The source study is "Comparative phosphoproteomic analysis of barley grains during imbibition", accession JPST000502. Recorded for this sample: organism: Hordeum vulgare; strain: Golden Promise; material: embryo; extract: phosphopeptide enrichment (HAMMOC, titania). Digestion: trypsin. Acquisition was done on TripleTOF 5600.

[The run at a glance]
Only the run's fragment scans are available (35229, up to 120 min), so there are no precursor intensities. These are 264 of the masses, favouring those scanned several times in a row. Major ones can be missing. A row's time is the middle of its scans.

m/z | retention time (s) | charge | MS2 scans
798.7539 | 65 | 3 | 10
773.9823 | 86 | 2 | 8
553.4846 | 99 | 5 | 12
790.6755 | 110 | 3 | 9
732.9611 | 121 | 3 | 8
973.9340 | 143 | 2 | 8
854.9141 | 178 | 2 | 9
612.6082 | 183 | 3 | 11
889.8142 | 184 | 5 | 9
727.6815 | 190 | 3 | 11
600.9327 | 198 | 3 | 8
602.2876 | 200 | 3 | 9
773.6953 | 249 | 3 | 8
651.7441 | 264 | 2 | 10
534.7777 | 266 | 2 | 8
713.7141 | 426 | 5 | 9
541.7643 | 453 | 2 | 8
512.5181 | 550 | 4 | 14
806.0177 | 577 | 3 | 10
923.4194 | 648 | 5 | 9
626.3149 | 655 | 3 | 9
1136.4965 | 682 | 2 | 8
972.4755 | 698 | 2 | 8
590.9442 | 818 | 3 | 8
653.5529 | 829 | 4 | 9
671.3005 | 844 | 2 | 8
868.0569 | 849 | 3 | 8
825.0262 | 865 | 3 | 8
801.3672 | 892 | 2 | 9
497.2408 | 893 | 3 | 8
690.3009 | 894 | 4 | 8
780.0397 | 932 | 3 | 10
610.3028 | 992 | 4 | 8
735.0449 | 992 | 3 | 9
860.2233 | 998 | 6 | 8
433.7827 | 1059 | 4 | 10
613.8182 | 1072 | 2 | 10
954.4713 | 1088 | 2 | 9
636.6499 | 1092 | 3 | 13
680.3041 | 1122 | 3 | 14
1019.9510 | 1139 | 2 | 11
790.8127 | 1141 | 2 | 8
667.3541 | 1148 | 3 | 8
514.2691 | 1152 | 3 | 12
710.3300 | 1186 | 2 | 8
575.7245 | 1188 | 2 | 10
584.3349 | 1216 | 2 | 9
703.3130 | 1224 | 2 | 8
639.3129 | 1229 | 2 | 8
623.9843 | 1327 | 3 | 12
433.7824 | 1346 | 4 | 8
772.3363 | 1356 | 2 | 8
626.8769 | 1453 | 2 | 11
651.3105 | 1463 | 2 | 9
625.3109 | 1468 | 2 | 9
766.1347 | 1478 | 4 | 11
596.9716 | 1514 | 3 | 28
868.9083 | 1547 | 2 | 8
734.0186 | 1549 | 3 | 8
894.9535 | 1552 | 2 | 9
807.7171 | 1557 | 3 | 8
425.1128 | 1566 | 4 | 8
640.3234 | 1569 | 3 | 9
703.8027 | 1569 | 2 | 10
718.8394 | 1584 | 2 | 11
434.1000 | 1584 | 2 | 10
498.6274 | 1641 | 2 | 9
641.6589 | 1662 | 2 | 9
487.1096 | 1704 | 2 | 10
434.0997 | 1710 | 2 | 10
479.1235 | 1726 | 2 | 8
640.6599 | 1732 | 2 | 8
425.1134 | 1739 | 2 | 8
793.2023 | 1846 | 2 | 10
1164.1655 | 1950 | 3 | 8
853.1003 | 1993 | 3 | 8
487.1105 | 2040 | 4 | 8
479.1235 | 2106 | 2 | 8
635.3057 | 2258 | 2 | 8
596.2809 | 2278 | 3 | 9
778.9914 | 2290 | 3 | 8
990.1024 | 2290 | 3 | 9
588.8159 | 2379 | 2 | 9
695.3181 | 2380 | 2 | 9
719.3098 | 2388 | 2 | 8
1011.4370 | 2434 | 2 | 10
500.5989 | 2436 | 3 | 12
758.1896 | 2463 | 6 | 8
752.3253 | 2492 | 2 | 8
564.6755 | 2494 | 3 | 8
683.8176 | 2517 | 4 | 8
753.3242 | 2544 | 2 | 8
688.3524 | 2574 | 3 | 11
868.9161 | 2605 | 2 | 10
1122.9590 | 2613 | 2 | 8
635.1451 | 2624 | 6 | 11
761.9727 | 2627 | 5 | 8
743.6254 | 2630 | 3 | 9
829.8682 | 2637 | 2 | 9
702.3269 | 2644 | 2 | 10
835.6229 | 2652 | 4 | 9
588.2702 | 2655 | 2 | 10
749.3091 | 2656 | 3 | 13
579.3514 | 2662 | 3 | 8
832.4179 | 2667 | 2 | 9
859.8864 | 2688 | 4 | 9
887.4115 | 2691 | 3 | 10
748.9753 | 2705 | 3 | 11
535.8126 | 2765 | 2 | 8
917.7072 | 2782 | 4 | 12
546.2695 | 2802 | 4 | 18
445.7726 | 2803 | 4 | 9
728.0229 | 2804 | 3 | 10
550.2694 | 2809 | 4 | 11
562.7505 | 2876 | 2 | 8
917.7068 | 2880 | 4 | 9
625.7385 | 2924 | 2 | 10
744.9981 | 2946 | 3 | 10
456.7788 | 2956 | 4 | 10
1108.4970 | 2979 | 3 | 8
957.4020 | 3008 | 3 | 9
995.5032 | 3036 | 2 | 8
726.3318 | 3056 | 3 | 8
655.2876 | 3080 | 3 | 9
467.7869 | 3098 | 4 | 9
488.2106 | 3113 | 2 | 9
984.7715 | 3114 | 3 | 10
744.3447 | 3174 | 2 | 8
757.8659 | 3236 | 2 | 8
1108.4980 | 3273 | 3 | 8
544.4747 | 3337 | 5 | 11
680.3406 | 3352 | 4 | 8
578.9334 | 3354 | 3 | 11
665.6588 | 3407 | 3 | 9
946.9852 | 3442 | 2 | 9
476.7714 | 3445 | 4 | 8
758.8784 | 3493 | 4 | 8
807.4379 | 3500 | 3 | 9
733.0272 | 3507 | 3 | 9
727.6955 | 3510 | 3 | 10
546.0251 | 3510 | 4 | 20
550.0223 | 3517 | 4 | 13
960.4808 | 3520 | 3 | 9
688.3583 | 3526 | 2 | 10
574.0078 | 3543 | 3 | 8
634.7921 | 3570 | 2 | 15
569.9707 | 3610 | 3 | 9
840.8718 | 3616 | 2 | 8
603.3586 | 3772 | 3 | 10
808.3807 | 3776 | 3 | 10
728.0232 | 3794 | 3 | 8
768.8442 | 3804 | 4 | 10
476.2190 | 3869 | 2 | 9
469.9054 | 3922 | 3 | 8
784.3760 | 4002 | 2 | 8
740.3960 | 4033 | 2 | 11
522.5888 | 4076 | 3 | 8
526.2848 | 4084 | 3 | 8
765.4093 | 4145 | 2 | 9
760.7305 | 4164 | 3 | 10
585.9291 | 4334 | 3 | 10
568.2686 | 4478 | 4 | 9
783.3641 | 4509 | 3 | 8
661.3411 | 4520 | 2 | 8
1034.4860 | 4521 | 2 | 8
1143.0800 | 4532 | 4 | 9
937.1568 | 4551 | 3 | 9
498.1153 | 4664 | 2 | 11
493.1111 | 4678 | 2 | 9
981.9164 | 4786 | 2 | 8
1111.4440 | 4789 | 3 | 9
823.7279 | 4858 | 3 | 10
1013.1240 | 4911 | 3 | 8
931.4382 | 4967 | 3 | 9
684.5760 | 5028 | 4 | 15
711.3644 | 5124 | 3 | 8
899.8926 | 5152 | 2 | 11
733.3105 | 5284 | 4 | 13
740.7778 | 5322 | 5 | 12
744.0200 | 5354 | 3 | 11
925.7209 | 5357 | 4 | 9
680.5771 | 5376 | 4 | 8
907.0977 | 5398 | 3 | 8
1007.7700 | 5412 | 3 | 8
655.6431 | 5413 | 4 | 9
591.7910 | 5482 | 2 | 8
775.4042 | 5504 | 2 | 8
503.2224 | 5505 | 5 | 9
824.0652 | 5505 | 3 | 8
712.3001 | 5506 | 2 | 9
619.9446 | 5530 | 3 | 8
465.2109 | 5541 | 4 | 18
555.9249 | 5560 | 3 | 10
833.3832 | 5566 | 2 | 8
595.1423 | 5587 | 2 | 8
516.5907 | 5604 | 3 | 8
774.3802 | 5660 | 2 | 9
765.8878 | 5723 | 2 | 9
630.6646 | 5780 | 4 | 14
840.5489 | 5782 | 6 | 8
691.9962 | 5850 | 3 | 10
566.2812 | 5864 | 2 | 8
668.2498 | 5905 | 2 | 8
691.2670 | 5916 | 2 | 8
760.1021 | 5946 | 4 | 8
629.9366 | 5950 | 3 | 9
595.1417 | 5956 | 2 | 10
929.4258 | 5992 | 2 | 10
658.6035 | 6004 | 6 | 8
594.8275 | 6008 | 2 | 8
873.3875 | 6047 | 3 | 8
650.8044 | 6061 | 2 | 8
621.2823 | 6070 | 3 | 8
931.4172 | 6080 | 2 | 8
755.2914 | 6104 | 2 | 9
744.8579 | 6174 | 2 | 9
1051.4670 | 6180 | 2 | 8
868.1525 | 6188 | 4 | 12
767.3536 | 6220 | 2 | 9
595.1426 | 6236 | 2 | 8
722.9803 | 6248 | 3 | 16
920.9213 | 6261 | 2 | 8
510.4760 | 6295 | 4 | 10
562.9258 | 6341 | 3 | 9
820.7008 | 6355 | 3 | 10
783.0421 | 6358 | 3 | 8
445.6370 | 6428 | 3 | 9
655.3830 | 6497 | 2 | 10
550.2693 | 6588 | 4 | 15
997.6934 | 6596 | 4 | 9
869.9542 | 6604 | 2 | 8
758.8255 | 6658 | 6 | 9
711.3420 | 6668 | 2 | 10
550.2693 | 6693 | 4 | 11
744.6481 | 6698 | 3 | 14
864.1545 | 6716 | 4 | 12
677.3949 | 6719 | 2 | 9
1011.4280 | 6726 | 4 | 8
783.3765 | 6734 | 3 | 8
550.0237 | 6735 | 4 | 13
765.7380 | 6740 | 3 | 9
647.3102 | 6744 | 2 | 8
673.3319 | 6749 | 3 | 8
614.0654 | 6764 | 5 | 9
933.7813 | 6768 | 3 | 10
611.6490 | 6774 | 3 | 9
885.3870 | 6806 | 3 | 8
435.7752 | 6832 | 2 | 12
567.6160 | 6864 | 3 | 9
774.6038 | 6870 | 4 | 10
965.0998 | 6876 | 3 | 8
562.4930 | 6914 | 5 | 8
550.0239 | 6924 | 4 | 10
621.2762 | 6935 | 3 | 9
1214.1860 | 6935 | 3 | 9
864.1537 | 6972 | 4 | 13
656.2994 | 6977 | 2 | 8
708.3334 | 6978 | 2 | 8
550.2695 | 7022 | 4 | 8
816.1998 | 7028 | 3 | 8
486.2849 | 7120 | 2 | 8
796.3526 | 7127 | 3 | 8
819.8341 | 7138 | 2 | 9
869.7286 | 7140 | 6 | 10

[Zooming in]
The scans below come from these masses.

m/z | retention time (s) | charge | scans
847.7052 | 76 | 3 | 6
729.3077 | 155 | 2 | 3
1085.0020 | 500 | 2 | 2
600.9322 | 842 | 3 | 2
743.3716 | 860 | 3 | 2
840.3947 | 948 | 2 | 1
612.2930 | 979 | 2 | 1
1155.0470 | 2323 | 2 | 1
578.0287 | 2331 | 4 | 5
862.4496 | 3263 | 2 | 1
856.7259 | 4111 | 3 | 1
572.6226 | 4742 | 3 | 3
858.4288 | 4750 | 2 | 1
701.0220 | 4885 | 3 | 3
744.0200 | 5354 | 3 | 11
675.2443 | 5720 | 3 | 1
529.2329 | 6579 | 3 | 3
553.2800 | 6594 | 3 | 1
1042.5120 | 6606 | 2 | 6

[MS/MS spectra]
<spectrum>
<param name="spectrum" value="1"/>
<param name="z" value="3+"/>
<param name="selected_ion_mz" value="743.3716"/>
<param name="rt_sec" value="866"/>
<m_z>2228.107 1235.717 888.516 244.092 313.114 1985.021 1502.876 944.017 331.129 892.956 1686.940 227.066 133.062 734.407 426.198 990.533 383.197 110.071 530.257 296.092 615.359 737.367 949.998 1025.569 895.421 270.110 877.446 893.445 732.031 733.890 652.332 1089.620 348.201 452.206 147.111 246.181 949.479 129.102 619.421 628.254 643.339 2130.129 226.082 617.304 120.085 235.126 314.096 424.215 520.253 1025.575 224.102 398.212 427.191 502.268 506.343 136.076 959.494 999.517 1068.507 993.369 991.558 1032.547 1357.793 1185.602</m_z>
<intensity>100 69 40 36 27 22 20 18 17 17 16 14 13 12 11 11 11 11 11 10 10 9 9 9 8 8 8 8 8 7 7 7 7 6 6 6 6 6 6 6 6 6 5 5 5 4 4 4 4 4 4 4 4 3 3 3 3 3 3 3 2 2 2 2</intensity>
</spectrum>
What each peak is:
ion	m/z
y1 +K	147.111
y2 +V	246.181
y4 +FI	506.343
y5 +L	619.421
y8 +PGD	888.516
y9 +H	1025.575
y11 +PL	1235.717
y14 +PGL	1502.876
y16++ +DS(ph)	892.956
y17++ +L	949.479
y18 +S	1985.021
b2 +DQ	244.092
b3 +S	331.129
y1-H2O	129.102
y16-H3PO4	1686.940
y18-H3PO4++	944.017
b2-H2O	226.082
b2-NH3	227.066
b3-H2O	313.114
b3-NH3	314.096
b4-H2O	426.198
b6-H3PO4	628.254
b9-H3PO4	895.421
prec-H2O+++	737.367
prec	2228.107
internal PGD	270.110
internal PLH	348.201
internal PGLPLH	615.359
internal PLHPGD	617.304
H immonium	110.071
Best match: DQSLDS(ph)PGLPLHPGDLFIVK
Posterior probability: 99%

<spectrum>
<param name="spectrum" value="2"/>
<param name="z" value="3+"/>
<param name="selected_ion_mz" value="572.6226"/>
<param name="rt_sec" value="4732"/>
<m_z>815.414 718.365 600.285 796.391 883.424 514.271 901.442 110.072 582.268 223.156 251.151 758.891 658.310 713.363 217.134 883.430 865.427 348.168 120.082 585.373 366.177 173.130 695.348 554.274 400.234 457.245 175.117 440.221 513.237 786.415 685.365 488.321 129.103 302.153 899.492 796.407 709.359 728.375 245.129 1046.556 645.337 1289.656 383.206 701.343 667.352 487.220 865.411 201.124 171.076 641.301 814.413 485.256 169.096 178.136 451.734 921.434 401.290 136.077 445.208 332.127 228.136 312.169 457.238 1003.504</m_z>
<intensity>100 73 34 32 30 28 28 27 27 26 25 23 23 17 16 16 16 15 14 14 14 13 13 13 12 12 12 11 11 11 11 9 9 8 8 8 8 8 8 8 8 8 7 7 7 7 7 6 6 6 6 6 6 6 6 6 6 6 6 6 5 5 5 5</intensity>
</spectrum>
What each peak is:
ion	m/z
y1 +R	175.117
y4 +PAG	400.234
y5 +G	457.245
y6 +G	514.271
y8 +FG	718.365
y9 +P	815.414
y10++ +S	451.734
y11 +T	1003.504
b2 +HI	251.151
b3 +D	366.177
b4 +F	513.237
b5 +S	600.285
b6 +L	713.363
b7 +T	814.413
b8 +S	901.442
y4-NH3	383.206
y5-NH3	440.221
y7-NH3	554.274
y8-NH3	701.343
b3-H2O	348.168
b5-H2O	582.268
b6-H2O	695.348
b7-H2O	796.391
b8-H2O	883.430
a2	223.156
a6	685.365
a7	786.415
internal PA	169.096
internal SL-CO	173.130
internal SL	201.124
internal PF-CO	217.134
internal PF	245.129
internal PFG	302.153
H immonium	110.072
F immonium	120.082
Best match: HIDFSLTSPFGGGPAGR
Posterior probability: 99%

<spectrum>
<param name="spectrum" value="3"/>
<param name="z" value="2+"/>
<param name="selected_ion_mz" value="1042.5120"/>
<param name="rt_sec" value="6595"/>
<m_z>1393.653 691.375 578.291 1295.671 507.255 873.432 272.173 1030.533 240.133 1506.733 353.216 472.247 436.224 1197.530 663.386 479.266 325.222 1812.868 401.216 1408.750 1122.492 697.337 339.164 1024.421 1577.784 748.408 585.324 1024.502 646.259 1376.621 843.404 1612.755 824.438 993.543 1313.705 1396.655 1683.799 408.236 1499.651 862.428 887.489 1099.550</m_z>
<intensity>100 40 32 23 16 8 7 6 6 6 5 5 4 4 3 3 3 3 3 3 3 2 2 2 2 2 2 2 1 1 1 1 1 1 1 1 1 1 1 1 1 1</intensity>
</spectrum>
What each peak is:
ion	m/z
y2 +PR	272.173
y3 +E	401.216
y4 +A	472.247
y5 +I	585.324
y6 +Y	748.408
y7 +N	862.428
y9 +PA	1030.533
y10 +S(ph)	1197.530
y12 +PV	1393.653
y12++	697.337
y13 +I	1506.733
y14 +A	1577.784
y16++ +PA	873.432
b3 +(pyro)-QQV	339.164
b4 +P	436.224
b5 +A	507.255
b6 +A	578.291
b7 +I	691.375
b9 +PV	887.489
b15	1612.755
b16 +A	1683.799
b17 +E	1812.868
y10-H3PO4	1099.550
y12-H3PO4	1295.671
y12-NH3	1376.621
y13-H3PO4	1408.750
y16-H3PO4++	824.438
a7	663.386
prec-H3PO4++	993.543
internal PAA	240.133
internal PAAI	353.216
internal PVS(ph)PAN	646.259
Best match: (pyro)-QQVPAAIPVS(ph)PANYIAEPR
Posterior probability: 99%

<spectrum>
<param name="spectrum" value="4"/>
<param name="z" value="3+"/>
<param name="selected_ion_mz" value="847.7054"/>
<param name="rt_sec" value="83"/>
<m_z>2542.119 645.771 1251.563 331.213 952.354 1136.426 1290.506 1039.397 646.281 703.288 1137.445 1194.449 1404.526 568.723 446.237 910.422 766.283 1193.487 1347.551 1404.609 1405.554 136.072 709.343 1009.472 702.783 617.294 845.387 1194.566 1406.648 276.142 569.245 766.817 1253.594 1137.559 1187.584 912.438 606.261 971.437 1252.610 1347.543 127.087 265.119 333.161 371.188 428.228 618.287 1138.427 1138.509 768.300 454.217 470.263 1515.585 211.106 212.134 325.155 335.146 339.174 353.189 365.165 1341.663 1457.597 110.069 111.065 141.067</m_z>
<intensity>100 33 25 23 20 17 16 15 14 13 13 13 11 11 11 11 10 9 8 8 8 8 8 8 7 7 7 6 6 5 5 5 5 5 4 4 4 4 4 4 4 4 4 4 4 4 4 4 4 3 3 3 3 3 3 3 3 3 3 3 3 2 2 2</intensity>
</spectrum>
What each peak is:
ion	m/z
y3 +GVR	331.213
y4 +N(deam)	446.237
y5 +C(cam)	606.261
y6 +C(cam)	766.283
y8 +GE	952.354
y9 +S	1039.397
y10 +P	1136.426
y10++	568.723
y11 +G	1193.487
y12 +P	1290.506
y12++	645.771
y13 +G	1347.543
y14++ +G	702.783
y15++ +Q	766.817
b2 +M(ox)K	276.142
b7	910.422
b8 +V	1009.472
b9 +Q	1137.559
b10 +G	1194.566
b11 +G	1251.563
y4-H2O	428.228
y15-NH3	1515.585
b11-CH4SO	1187.584
b11-H2O++	617.294
b13-CH4SO	1341.663
internal TY	265.119
Best match: M(ox)KPC(cam)LTYVQGGPGPSGEC(cam)C(cam)N(deam)GVR
Posterior probability: 95%

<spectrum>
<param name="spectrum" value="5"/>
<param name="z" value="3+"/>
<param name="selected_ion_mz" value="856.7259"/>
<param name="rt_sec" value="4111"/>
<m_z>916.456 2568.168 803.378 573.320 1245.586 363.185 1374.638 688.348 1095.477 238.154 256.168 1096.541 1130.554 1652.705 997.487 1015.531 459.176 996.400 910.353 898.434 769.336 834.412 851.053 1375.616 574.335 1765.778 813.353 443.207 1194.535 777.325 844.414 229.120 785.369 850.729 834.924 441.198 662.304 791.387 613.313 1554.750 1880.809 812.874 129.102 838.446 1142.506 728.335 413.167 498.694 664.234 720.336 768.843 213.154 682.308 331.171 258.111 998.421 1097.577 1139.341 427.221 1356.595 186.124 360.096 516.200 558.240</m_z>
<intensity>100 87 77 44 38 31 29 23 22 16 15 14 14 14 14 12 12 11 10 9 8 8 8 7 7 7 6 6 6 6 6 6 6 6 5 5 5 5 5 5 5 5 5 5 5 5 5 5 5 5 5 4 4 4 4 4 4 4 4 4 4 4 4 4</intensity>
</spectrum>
What each peak is:
ion	m/z
y3 +SEK	363.185
y5 +PI	573.320
y6 +D	688.348
y7 +D	803.378
y8 +L	916.456
y9 +V	1015.531
y10 +D	1130.554
y11 +D	1245.586
y12 +E	1374.638
b2 +GK	186.124
b9	996.400
b10 +V	1095.477
b11 +V	1194.535
b12++ +E	662.304
b14++ +DD	777.325
b15 +V	1652.705
b16 +L	1765.778
b17 +D	1880.809
b18++ +D	998.421
y1-H2O	129.102
y7-H2O	785.369
y12-H2O	1356.595
b9-H3PO4	898.434
b10-H3PO4	997.487
b12-H3PO4++	613.313
b14-H3PO4++	728.335
b15-H3PO4	1554.750
b16-H3PO4++	834.412
prec-H2O+++	850.729
prec-NH3+++	851.053
prec	2568.168
internal EV	229.120
internal PISE	427.221
internal LDDP	441.198
Best match: GKQPS(ph)TSTEVVEDDVLDDPISEK
Posterior probability: 40%
Alternative assignments: GKQPSTS(ph)TEVVEDDVLDDPISEK [30%]; GKQPST(ph)STEVVEDDVLDDPISEK [15%]; GKQPSTST(ph)EVVEDDVLDDPISEK [10%]

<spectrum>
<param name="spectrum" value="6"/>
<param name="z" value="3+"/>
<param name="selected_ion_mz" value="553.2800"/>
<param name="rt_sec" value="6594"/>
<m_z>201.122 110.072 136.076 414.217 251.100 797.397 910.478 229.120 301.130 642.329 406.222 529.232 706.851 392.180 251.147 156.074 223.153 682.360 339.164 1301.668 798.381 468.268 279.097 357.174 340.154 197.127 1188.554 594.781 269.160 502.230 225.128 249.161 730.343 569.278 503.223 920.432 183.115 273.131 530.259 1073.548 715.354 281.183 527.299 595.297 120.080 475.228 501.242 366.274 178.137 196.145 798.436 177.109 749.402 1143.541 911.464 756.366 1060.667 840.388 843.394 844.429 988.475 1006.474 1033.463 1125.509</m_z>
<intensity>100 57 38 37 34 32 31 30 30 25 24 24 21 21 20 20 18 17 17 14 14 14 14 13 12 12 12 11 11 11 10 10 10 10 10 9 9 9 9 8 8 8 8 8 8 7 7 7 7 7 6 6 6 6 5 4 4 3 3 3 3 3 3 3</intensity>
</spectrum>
What each peak is:
ion	m/z
y1 +H	156.074
y2 +I	269.160
y3 +H	406.222
y4 +Y	569.278
y5 +L	682.360
y6 +D	797.397
y7 +I	910.478
y8 +Y	1073.548
y9 +D	1188.554
y9++	594.781
y10 +L	1301.668
y11++ +Q	715.354
b2 +DL	229.120
b3 +Q	357.174
y2-H2O	251.147
y10-H2O++	642.329
y11-NH3++	706.851
b3-H2O	339.164
b3-NH3	340.154
b6-H2O	730.343
a2	201.122
internal DY-CO	251.100
internal YH-CO	273.131
internal DY	279.097
internal YH	301.130
internal LDY	392.180
internal LYHI	527.299
H immonium	110.072
Y immonium	136.076
Best match: DLQLDYIDLYHIH
Posterior probability: 99%

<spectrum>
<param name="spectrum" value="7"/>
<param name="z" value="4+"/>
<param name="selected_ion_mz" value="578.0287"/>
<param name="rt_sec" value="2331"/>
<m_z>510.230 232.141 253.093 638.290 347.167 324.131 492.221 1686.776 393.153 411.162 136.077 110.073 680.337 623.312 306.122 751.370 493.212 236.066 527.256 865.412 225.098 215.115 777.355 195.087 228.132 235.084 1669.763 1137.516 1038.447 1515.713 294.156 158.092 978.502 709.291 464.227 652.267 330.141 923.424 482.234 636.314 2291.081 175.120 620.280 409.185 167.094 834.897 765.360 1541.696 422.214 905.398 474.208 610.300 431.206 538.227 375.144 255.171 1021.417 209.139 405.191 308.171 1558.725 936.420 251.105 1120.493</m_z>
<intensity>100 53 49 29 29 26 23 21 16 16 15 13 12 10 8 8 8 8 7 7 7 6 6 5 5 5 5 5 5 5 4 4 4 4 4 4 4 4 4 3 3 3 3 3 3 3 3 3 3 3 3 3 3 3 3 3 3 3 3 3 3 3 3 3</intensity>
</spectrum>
What each peak is:
ion	m/z
y1 +R	175.120
y2 +G	232.141
y3 +D	347.167
y5 +LY	623.312
y6 +G	680.337
y8 +EN	923.424
y9 +D	1038.447
y10 +V	1137.516
y13+++ +IGH	482.234
y14 +N	1558.725
b2 +DH	253.093
b3 +A	324.131
b4 +S	411.162
b5 +V	510.230
b6 +Q	638.290
b7 +I	751.370
b8 +N	865.412
b9 +I	978.502
b14	1515.713
b16 +NG	1686.776
y1-NH3	158.092
y2-NH3	215.115
y3-NH3	330.141
y7-NH3	777.355
y9-NH3	1021.417
y10-NH3	1120.493
y14-NH3	1541.696
b2-H2O	235.084
b3-H2O	306.122
b4-H2O	393.153
b5-H2O	492.221
b6-H2O	620.280
b16-NH3	1669.763
b16-H2O++	834.897
a2	225.098
internal GH-CO	167.094
internal GH	195.087
internal VQ	228.132
internal GHV	294.156
internal IGH	308.171
internal GHVD	409.185
internal NIGH	422.214
H immonium	110.073
Y immonium	136.077
Best match: DHASVQINIGHVDENGLYDGR
Posterior probability: 99%

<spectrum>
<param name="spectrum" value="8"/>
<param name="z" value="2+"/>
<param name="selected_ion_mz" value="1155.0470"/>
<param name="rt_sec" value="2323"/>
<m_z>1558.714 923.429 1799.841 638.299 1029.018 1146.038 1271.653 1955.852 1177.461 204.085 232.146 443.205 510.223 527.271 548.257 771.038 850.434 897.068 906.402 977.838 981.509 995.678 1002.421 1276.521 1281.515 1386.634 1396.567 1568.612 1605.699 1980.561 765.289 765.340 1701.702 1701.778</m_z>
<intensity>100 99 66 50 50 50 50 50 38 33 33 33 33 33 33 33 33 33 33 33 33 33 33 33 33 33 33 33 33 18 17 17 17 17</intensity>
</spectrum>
Same neutral mass as scan 7, at another charge and at about the same time. Recurring here: scan 7's b5, b6, y8 and y14.
What each peak is:
ion	m/z
y8	923.429
y14	1558.714
y19++	1029.018
b5	510.223
b6 +Q	638.299
b12	1271.653
b17	1799.841
y8-NH3	906.402
prec-H2O++	1146.038
Best match: DHASVQINIGHVDENGLYDGR
Posterior probability: 90%

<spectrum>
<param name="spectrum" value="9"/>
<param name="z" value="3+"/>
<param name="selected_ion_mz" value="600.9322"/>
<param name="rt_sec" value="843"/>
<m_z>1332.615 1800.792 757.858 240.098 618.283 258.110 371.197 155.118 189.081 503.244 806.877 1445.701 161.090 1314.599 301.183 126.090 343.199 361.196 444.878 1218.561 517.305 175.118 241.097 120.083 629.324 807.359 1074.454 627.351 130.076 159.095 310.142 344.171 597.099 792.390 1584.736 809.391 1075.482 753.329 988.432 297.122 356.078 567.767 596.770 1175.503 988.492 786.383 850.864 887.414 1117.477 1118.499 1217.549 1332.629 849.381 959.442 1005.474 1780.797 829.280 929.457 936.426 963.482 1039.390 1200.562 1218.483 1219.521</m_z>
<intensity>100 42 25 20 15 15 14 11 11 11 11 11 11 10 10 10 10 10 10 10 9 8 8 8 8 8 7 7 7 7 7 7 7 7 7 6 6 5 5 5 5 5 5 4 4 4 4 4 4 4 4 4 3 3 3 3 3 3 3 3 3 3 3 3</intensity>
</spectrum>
What each peak is:
ion	m/z
y1 +R	175.118
y2 +W	361.196
y3 +R	517.305
y7	1005.474
y7++	503.244
y8++ +E	567.767
y9++ +T	618.283
y10 +P	1332.615
y11 +L	1445.701
y2-NH3	344.171
y4-NH3	629.324
y6-NH3	887.414
y7-NH3	988.432
y8-NH3	1117.477
y9-H2O	1217.549
y9-NH3	1218.561
y10-H2O	1314.599
y12-H3PO4++	757.858
b3-H3PO4	258.110
b4-H3PO4	371.197
a2	161.090
Best match: TSS(ph)LPTETEEERWR
Posterior probability: 80%
Alternative assignments: TS(ph)SLPTETEEERWR [10%]; T(ph)SSLPTETEEERWR [5%]

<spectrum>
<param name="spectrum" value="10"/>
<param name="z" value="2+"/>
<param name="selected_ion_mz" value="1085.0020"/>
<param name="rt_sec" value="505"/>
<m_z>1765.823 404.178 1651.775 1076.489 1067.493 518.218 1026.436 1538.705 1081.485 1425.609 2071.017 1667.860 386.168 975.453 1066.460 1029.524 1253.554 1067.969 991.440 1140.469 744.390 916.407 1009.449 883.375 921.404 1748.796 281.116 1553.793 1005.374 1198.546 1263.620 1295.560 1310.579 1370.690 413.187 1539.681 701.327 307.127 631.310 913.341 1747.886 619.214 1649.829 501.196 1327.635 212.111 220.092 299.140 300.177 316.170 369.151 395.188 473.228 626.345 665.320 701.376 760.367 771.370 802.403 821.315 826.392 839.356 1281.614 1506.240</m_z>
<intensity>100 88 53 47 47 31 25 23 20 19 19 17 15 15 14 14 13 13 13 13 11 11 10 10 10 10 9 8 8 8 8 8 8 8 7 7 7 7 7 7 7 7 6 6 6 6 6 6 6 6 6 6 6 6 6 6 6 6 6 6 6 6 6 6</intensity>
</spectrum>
What each peak is:
ion	m/z
y2 +NS	220.092
y3 +S	307.127
y4 +P	404.178
y5 +N	518.218
y6 +L	631.310
y7 +I	744.390
y10 +LGD	1029.524
y13 +NLN	1370.690
b8	1026.436
b9 +N	1140.469
b10 +L	1253.554
b11 +G	1310.579
b12 +D	1425.609
b13 +I	1538.705
b14 +L	1651.775
b14++	826.392
b15 +N	1765.823
b17++ +PS	975.453
y4-H2O	386.168
y5-NH3	501.196
b6-H3PO4	701.327
b12-H3PO4	1327.635
b14-H3PO4	1553.793
b15-H3PO4	1667.860
b15-NH3	1748.796
prec-NH3++	1076.489
Best match: TM(ox)RNS(ph)LNLNLGDILNPSNS
Posterior probability: 55%
Alternative assignments: T(ph)M(ox)RNSLNLNLGDILNPSNS [45%]

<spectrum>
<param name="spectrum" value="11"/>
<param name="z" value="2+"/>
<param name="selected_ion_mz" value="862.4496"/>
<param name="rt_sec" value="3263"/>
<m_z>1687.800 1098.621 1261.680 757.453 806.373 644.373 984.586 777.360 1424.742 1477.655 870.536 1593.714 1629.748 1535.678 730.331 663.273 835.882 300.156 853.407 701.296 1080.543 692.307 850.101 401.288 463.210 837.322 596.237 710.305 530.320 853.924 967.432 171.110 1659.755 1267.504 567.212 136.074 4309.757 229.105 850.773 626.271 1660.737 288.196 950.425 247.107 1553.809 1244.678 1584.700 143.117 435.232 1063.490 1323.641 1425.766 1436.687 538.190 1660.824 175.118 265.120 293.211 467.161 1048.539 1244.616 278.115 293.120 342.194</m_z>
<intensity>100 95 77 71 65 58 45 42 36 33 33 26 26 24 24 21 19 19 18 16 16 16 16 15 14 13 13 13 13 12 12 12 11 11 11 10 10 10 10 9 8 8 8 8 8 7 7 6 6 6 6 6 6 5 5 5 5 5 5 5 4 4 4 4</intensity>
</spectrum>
What each peak is:
ion	m/z
y1 +R	175.118
y3 +LL	401.288
y4 +E	530.320
y5 +N	644.373
y6 +I	757.453
y7 +L	870.536
y8 +N	984.586
y9 +N	1098.621
y10 +Y	1261.680
y11 +Y	1424.742
y12 +E	1553.809
b2 +GL	171.110
b3 +E	300.156
b4 +Y	463.210
b5 +Y	626.271
b9	1080.543
b11 +NE	1323.641
b12 +L	1436.687
y10-NH3	1244.678
b8-NH3	950.425
b9-NH3	1063.490
a2	143.117
internal YN	278.115
Y immonium	136.074
Best match: GLEYYNNLINELLR
Posterior probability: 90%

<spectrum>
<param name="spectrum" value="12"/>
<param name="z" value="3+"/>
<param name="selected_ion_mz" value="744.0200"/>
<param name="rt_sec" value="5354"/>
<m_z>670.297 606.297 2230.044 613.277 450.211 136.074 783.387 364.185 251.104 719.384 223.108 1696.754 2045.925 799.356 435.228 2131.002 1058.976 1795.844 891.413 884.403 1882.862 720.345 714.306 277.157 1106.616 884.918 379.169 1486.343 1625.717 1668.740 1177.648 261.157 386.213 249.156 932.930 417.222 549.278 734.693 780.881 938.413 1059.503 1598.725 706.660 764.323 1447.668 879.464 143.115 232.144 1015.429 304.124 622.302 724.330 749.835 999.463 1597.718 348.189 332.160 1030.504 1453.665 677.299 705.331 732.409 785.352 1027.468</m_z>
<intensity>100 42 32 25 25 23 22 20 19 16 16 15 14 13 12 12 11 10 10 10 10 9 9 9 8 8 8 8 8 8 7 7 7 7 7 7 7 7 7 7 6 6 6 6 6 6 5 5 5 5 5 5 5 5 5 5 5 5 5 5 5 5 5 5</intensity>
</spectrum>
What each peak is: no assignments
Best match: none found

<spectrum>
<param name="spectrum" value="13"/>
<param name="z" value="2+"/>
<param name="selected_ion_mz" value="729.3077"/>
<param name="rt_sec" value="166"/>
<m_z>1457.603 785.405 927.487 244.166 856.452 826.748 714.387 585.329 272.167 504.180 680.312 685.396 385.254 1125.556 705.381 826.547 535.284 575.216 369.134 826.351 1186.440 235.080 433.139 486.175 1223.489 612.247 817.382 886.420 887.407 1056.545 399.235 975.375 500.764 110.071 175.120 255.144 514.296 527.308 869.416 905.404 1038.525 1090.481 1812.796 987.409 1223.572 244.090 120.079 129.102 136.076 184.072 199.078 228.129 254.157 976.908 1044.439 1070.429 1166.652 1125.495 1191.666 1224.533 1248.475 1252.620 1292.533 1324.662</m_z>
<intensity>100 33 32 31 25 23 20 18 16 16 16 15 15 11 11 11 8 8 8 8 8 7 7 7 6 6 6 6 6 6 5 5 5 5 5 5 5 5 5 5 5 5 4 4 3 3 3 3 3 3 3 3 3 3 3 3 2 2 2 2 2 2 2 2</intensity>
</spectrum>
What each peak is:
ion	m/z
y1 +R	175.120
y2 +P	272.167
y3 +L	385.254
y4 +E	514.296
y5 +A	585.329
y6 +E	714.387
y7 +A	785.405
y8 +A	856.452
y9 +A	927.487
y10 +E	1056.545
b11	1186.440
y2-NH3	255.144
y10-H2O	1038.525
y11-H3PO4	1125.556
b4-H3PO4	433.139
b5-H3PO4	504.180
b6-H3PO4	575.216
b10-H3PO4	975.375
prec-H3PO4++	680.312
prec	1457.603
Best match: SM(ox)S(ph)EAAAEAELPR
Posterior probability: 85%
Alternative assignments: S(ph)M(ox)SEAAAEAELPR [5%]

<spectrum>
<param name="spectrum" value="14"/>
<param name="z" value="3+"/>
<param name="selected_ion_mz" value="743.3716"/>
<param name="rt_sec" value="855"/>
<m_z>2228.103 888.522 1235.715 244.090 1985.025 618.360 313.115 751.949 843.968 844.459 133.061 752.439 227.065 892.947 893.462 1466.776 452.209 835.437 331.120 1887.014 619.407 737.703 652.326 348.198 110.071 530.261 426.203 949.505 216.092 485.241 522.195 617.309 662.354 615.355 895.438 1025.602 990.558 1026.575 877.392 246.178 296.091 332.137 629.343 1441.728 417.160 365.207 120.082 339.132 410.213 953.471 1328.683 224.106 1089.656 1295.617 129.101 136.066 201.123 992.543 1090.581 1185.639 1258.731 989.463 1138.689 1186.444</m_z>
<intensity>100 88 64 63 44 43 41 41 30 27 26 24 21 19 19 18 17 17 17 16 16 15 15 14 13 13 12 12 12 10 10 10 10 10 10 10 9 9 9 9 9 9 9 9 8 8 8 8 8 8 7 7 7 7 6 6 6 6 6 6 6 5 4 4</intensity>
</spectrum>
Same precursor as scan 1 and at about the same time. Recurring here: scan 1's b2, b3, y2, y5, y8, y11, y16++ and y18.
What each peak is:
ion	m/z
y2 +VK	246.178
y5 +LFI	619.407
y8 +PGD	888.522
y11 +PLH	1235.715
y11++	618.360
y14++ +PGL	751.949
y15++ +S(ph)	835.437
y16++ +D	892.947
y17++ +L	949.505
y18 +S	1985.025
b2 +DQ	244.090
b3 +S	331.120
y1-H2O	129.101
y16-H3PO4++	843.968
y18-H3PO4	1887.014
b2-NH3	227.065
b3-H2O	313.115
b4-H2O	426.203
prec-NH3+++	737.703
prec	2228.103
internal SL	201.123
internal PGDLF	530.261
H immonium	110.071
F immonium	120.082
Best match: DQSLDS(ph)PGLPLHPGDLFIVK
Posterior probability: 90%

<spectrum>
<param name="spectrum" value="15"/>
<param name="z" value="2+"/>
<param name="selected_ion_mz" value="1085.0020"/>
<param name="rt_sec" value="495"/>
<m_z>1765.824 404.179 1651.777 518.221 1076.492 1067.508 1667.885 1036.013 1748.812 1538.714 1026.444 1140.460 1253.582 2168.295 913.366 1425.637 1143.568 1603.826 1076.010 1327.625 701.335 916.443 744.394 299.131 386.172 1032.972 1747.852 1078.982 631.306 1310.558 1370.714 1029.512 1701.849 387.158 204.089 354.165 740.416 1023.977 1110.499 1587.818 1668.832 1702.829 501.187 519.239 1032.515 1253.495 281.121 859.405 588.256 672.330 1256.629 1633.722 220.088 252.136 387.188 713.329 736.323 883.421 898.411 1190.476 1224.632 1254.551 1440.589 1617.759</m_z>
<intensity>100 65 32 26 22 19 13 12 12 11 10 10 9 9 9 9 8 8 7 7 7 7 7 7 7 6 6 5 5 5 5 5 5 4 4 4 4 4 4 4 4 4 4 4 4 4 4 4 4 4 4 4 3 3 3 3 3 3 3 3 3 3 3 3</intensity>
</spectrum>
What each peak is:
ion	m/z
y4	404.179
y5 +N	518.221
y6 +L	631.306
y7 +I	744.394
y8 +D	859.405
y9 +G	916.443
y10 +L	1029.512
y11 +N	1143.568
y12 +L	1256.629
y13 +N	1370.714
b4	519.239
b7 +S(ph)LN	913.366
b8 +L	1026.444
b10 +NL	1253.582
b12 +GD	1425.637
b13 +I	1538.714
b14 +L	1651.777
b15 +N	1765.824
b15++	883.421
y4-H2O	386.172
y4-NH3	387.158
y5-NH3	501.187
y9-H2O	898.411
y15-NH3	1633.722
b3-H2O	387.188
b5-H3PO4	588.256
b6-H3PO4	701.335
b12-H3PO4	1327.625
b15-H3PO4	1667.885
b15-CH4SO	1701.849
b15-H2O	1747.852
b15-NH3	1748.812
b18-NH3++	1023.977
prec-H3PO4++	1036.013
prec-H2O++	1076.010
prec-NH3++	1076.492
Best match: TM(ox)RNS(ph)LNLNLGDILNPSNS
Posterior probability: 80%
Alternative assignments: T(ph)M(ox)RNSLNLNLGDILNPSNS [20%]

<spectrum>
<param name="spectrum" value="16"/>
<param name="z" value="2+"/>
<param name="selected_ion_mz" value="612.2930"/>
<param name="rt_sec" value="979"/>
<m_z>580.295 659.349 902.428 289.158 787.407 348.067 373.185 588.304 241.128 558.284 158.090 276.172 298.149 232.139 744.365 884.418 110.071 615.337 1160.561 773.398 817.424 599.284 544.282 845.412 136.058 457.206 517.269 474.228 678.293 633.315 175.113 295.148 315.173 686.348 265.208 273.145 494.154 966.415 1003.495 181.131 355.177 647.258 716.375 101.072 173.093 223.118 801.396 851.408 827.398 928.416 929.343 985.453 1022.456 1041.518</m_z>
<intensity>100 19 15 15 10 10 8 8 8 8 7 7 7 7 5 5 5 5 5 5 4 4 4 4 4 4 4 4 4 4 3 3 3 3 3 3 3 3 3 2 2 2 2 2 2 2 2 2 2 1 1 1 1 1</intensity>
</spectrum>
What each peak is:
ion	m/z
y2 +GR	232.139
y8	851.408
y9 +D	966.415
b3 +TRD	373.185
b4 +T	474.228
b7 +AAQ	744.365
b8 +T	845.412
y1-NH3	158.090
y5-CH4SO	544.282
y8-CH4SO	787.407
y9-CH4SO	902.428
b2-NH3	241.128
b3-H2O	355.177
b4-NH3	457.206
b6-NH3	599.284
b8-H2O	827.398
prec-CH4SO++	580.295
Q immonium	101.072
Best match: TRDTAAQTM(ox)GR
Posterior probability: 99%

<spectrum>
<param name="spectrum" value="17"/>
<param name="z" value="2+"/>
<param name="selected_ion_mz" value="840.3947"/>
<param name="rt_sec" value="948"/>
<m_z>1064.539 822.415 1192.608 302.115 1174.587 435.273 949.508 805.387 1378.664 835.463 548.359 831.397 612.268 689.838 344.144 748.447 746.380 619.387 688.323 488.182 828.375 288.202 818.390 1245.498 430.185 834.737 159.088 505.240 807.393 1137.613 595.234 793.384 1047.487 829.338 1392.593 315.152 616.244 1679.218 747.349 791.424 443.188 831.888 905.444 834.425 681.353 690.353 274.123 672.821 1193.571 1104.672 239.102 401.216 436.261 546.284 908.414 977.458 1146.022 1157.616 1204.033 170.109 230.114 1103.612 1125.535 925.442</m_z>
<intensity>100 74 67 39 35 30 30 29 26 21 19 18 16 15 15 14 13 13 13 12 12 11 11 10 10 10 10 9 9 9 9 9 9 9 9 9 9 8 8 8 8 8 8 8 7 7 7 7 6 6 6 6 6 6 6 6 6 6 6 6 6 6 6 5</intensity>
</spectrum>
What each peak is:
ion	m/z
y2 +LR	288.202
y3 +F	435.273
y4 +L	548.359
y5 +A	619.387
y6 +E	748.447
y7 +S	835.463
y8 +N	949.508
y9 +D	1064.539
y10 +Q	1192.608
y11 +W	1378.664
y11++	689.838
b2 +DW	302.115
b4 +WQ	616.244
b10	1245.498
b11 +F	1392.593
y10-H2O	1174.587
a2	274.123
prec-H2O++	831.397
prec-NH3++	831.888
Best match: DWWQDNSEALFLR
Posterior probability: 99%

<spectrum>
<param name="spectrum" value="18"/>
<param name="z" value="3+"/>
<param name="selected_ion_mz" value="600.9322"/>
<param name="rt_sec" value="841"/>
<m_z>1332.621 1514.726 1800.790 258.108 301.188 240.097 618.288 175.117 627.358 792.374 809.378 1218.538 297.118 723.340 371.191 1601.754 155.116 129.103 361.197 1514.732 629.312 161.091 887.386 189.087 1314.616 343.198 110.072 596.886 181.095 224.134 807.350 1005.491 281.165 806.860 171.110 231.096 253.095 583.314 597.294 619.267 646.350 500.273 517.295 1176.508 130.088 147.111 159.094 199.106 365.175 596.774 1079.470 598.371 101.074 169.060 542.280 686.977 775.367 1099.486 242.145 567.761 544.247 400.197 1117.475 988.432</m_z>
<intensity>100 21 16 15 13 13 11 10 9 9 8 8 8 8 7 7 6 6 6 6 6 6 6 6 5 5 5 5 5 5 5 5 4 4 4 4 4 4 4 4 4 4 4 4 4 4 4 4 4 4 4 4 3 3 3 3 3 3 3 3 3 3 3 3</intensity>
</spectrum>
What each peak is:
ion	m/z
y1 +R	175.117
y2 +W	361.197
y3 +R	517.295
y4 +E	646.350
y7 +TEE	1005.491
y8++ +E	567.761
y9++ +T	618.288
y10 +P	1332.621
y12++ +S(ph)L	806.860
b2 +TS	189.087
y3-NH3	500.273
y4-NH3	629.312
y6-NH3	887.386
y7-NH3	988.432
y8-NH3	1117.475
y9-NH3	1218.538
y10-H2O	1314.616
y12-H3PO4	1514.726
y13-H3PO4	1601.754
b3-H3PO4	258.108
b4-H3PO4	371.191
a2	161.091
prec	1800.790
internal PT	199.106
internal TE	231.096
W immonium	159.094
Best match: TSS(ph)LPTETEEERWR
Posterior probability: 99%

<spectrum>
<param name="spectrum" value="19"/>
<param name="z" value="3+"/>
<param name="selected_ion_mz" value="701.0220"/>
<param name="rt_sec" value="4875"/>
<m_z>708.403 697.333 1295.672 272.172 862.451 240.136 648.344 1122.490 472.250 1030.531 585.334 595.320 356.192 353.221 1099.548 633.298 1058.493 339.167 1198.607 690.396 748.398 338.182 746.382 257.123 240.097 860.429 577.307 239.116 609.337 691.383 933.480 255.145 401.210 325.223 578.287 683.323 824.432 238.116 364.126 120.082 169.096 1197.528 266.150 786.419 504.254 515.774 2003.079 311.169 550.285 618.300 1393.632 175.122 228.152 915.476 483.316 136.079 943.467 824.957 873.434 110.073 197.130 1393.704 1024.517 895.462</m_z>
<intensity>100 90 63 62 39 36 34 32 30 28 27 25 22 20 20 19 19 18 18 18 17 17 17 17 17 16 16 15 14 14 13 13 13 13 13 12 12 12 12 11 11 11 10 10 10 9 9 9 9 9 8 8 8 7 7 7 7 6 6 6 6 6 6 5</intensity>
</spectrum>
Against scan 3, this peptide measures about 17.03 Da heavier. The peaks in common include that scan's y4, y5, y6, y9, y10, y12, y12++ and y16++. Shifted by that mass: scan 3's b3 to 356.192, b6 to 595.320, b7 to 708.403.
What each peak is:
ion	m/z
y1 +R	175.122
y2 +P	272.172
y3 +E	401.210
y4 +A	472.250
y5 +I	585.334
y6 +Y	748.398
y7 +N	862.451
y8 +A	933.480
y9 +P	1030.531
y9++	515.774
y10 +S(ph)	1197.528
y12 +PV	1393.632
y12++	697.333
y16++	873.434
b2 +QQ	257.123
b3 +V	356.192
b6 +PAA	595.320
b7 +I	708.403
y2-NH3	255.145
y8-H2O	915.476
y10-H3PO4	1099.548
y10-H3PO4++	550.285
y11-H3PO4	1198.607
y12-H3PO4	1295.672
y12-H3PO4++	648.344
b2-H2O	239.116
b2-NH3	240.097
b3-H2O	338.182
b3-NH3	339.167
b6-H2O	577.307
b6-NH3	578.287
b7-H2O	690.396
b7-NH3	691.383
internal PA	169.096
internal PAA	240.136
internal PVS(ph)	364.126
Best match: QQVPAAIPVS(ph)PANYIAEPR
Posterior probability: 99%

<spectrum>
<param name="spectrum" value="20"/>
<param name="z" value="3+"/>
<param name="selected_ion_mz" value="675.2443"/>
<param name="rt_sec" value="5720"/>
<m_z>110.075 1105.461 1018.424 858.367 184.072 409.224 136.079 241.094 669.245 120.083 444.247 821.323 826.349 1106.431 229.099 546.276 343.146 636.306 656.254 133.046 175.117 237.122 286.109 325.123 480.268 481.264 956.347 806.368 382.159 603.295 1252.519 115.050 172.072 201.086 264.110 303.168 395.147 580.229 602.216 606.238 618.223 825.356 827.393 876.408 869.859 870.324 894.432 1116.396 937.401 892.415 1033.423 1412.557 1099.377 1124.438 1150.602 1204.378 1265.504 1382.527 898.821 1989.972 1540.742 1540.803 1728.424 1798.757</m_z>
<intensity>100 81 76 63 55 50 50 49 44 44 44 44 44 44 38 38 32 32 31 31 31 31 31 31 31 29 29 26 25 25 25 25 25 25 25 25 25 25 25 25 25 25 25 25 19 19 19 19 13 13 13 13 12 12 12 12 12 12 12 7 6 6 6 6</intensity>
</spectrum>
What each peak is:
ion	m/z
y1 +R	175.117
y3 +FS	409.224
y4 +H	546.276
y5 +G	603.295
y8 +GES(ph)	956.347
y9 +C(cam)	1116.396
y10++ +S	602.216
y18+++	618.223
b2 +GG	115.050
b3 +G	172.072
b5 +GG	286.109
y9-H3PO4	1018.424
y9-NH3	1099.377
y10-H3PO4	1105.461
y11-H3PO4	1252.519
y12-H3PO4	1412.557
b6-H2O	325.123
prec-H2O+++	669.245
F immonium	120.083
Best match: GGGGGGGGGC(cam)FSC(cam)GES(ph)GHFSR
Posterior probability: 99%

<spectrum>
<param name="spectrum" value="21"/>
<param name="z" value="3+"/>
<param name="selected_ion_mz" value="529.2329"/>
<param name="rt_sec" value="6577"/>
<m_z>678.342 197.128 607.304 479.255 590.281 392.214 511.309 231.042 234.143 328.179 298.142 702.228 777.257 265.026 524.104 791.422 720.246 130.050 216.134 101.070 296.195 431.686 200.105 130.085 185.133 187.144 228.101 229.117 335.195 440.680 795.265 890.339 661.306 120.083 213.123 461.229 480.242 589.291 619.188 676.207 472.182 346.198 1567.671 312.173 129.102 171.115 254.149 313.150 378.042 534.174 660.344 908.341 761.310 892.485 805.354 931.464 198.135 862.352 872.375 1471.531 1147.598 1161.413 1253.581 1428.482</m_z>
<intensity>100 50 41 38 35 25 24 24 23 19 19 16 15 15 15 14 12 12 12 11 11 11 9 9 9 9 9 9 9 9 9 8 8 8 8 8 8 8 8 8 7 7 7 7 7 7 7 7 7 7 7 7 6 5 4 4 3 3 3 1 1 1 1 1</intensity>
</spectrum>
What each peak is:
ion	m/z
y2 +SK	234.143
y3 +T	335.195
y4 +G	392.214
y5 +S	479.255
y6 +Q	607.304
y7 +A	678.342
y8 +I	791.422
y9 +T	892.485
b2 +DC(gsh)	524.104
b5 +LGT	795.265
b6 +I	908.341
y1-H2O	129.102
y1-NH3	130.085
y2-H2O	216.134
y5-H2O	461.229
y6-H2O	589.291
y6-NH3	590.281
y7-H2O	660.344
y7-NH3	661.306
b3-H2O	619.188
b4-H2O	676.207
b5-H2O	777.257
b6-H2O	890.339
Q immonium	101.070
Best match: DC(gsh)LGTIAQSGTSK
Posterior probability: 90%

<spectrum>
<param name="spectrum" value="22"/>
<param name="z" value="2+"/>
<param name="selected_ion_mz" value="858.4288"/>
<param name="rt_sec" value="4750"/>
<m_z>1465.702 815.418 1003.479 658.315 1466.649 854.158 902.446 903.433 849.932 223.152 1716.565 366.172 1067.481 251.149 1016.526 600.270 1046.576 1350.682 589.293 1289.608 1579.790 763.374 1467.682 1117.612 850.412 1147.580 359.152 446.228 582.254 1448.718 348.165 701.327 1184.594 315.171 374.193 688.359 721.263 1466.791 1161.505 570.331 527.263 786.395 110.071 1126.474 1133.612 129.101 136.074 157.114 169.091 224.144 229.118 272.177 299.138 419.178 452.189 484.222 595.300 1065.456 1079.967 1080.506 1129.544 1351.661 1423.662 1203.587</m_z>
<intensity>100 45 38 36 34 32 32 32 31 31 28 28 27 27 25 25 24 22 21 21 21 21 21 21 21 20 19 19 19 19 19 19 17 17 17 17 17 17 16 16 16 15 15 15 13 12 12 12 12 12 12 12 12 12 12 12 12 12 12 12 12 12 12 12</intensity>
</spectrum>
The same neutral mass as scan 2, at another charge and at about the same time. Shared peaks include that scan's b2, b3, b5 and y9.
What each peak is:
ion	m/z
y9	815.418
y10 +S	902.446
y11 +T	1003.479
y14 +FSL	1350.682
y15 +D	1465.702
b2 +HI	251.149
b3 +D	366.172
b5 +FS	600.270
y8-NH3	701.327
b3-H2O	348.165
b11-H2O	1184.594
a2	223.152
prec-NH3++	849.932
H immonium	110.071
Best match: HIDFSLTSPFGGGPAGR
Posterior probability: 90%

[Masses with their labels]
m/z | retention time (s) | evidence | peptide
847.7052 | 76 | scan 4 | M(ox)KPC(cam)LTYVQGGPGPSGEC(cam)C(cam)N(deam)GVR
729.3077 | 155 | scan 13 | SM(ox)S(ph)EAAAEAELPR (site uncertain)
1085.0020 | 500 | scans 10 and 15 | TM(ox)RNS(ph)LNLNLGDILNPSNS (site uncertain)
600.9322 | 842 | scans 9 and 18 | TSS(ph)LPTETEEERWR
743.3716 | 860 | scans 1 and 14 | DQSLDS(ph)PGLPLHPGDLFIVK
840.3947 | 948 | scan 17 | DWWQDNSEALFLR
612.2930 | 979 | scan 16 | TRDTAAQTM(ox)GR
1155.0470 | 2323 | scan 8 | DHASVQINIGHVDENGLYDGR
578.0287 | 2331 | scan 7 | DHASVQINIGHVDENGLYDGR
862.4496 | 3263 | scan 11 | GLEYYNNLINELLR
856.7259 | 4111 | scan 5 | GKQPS(ph)TSTEVVEDDVLDDPISEK (site uncertain)
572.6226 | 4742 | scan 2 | HIDFSLTSPFGGGPAGR
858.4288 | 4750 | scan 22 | HIDFSLTSPFGGGPAGR
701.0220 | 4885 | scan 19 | QQVPAAIPVS(ph)PANYIAEPR
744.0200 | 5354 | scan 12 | not assigned
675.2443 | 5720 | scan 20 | GGGGGGGGGC(cam)FSC(cam)GES(ph)GHFSR
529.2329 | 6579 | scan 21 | DC(gsh)LGTIAQSGTSK
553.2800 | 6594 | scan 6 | DLQLDYIDLYHIH
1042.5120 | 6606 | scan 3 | (pyro)-QQVPAAIPVS(ph)PANYIAEPR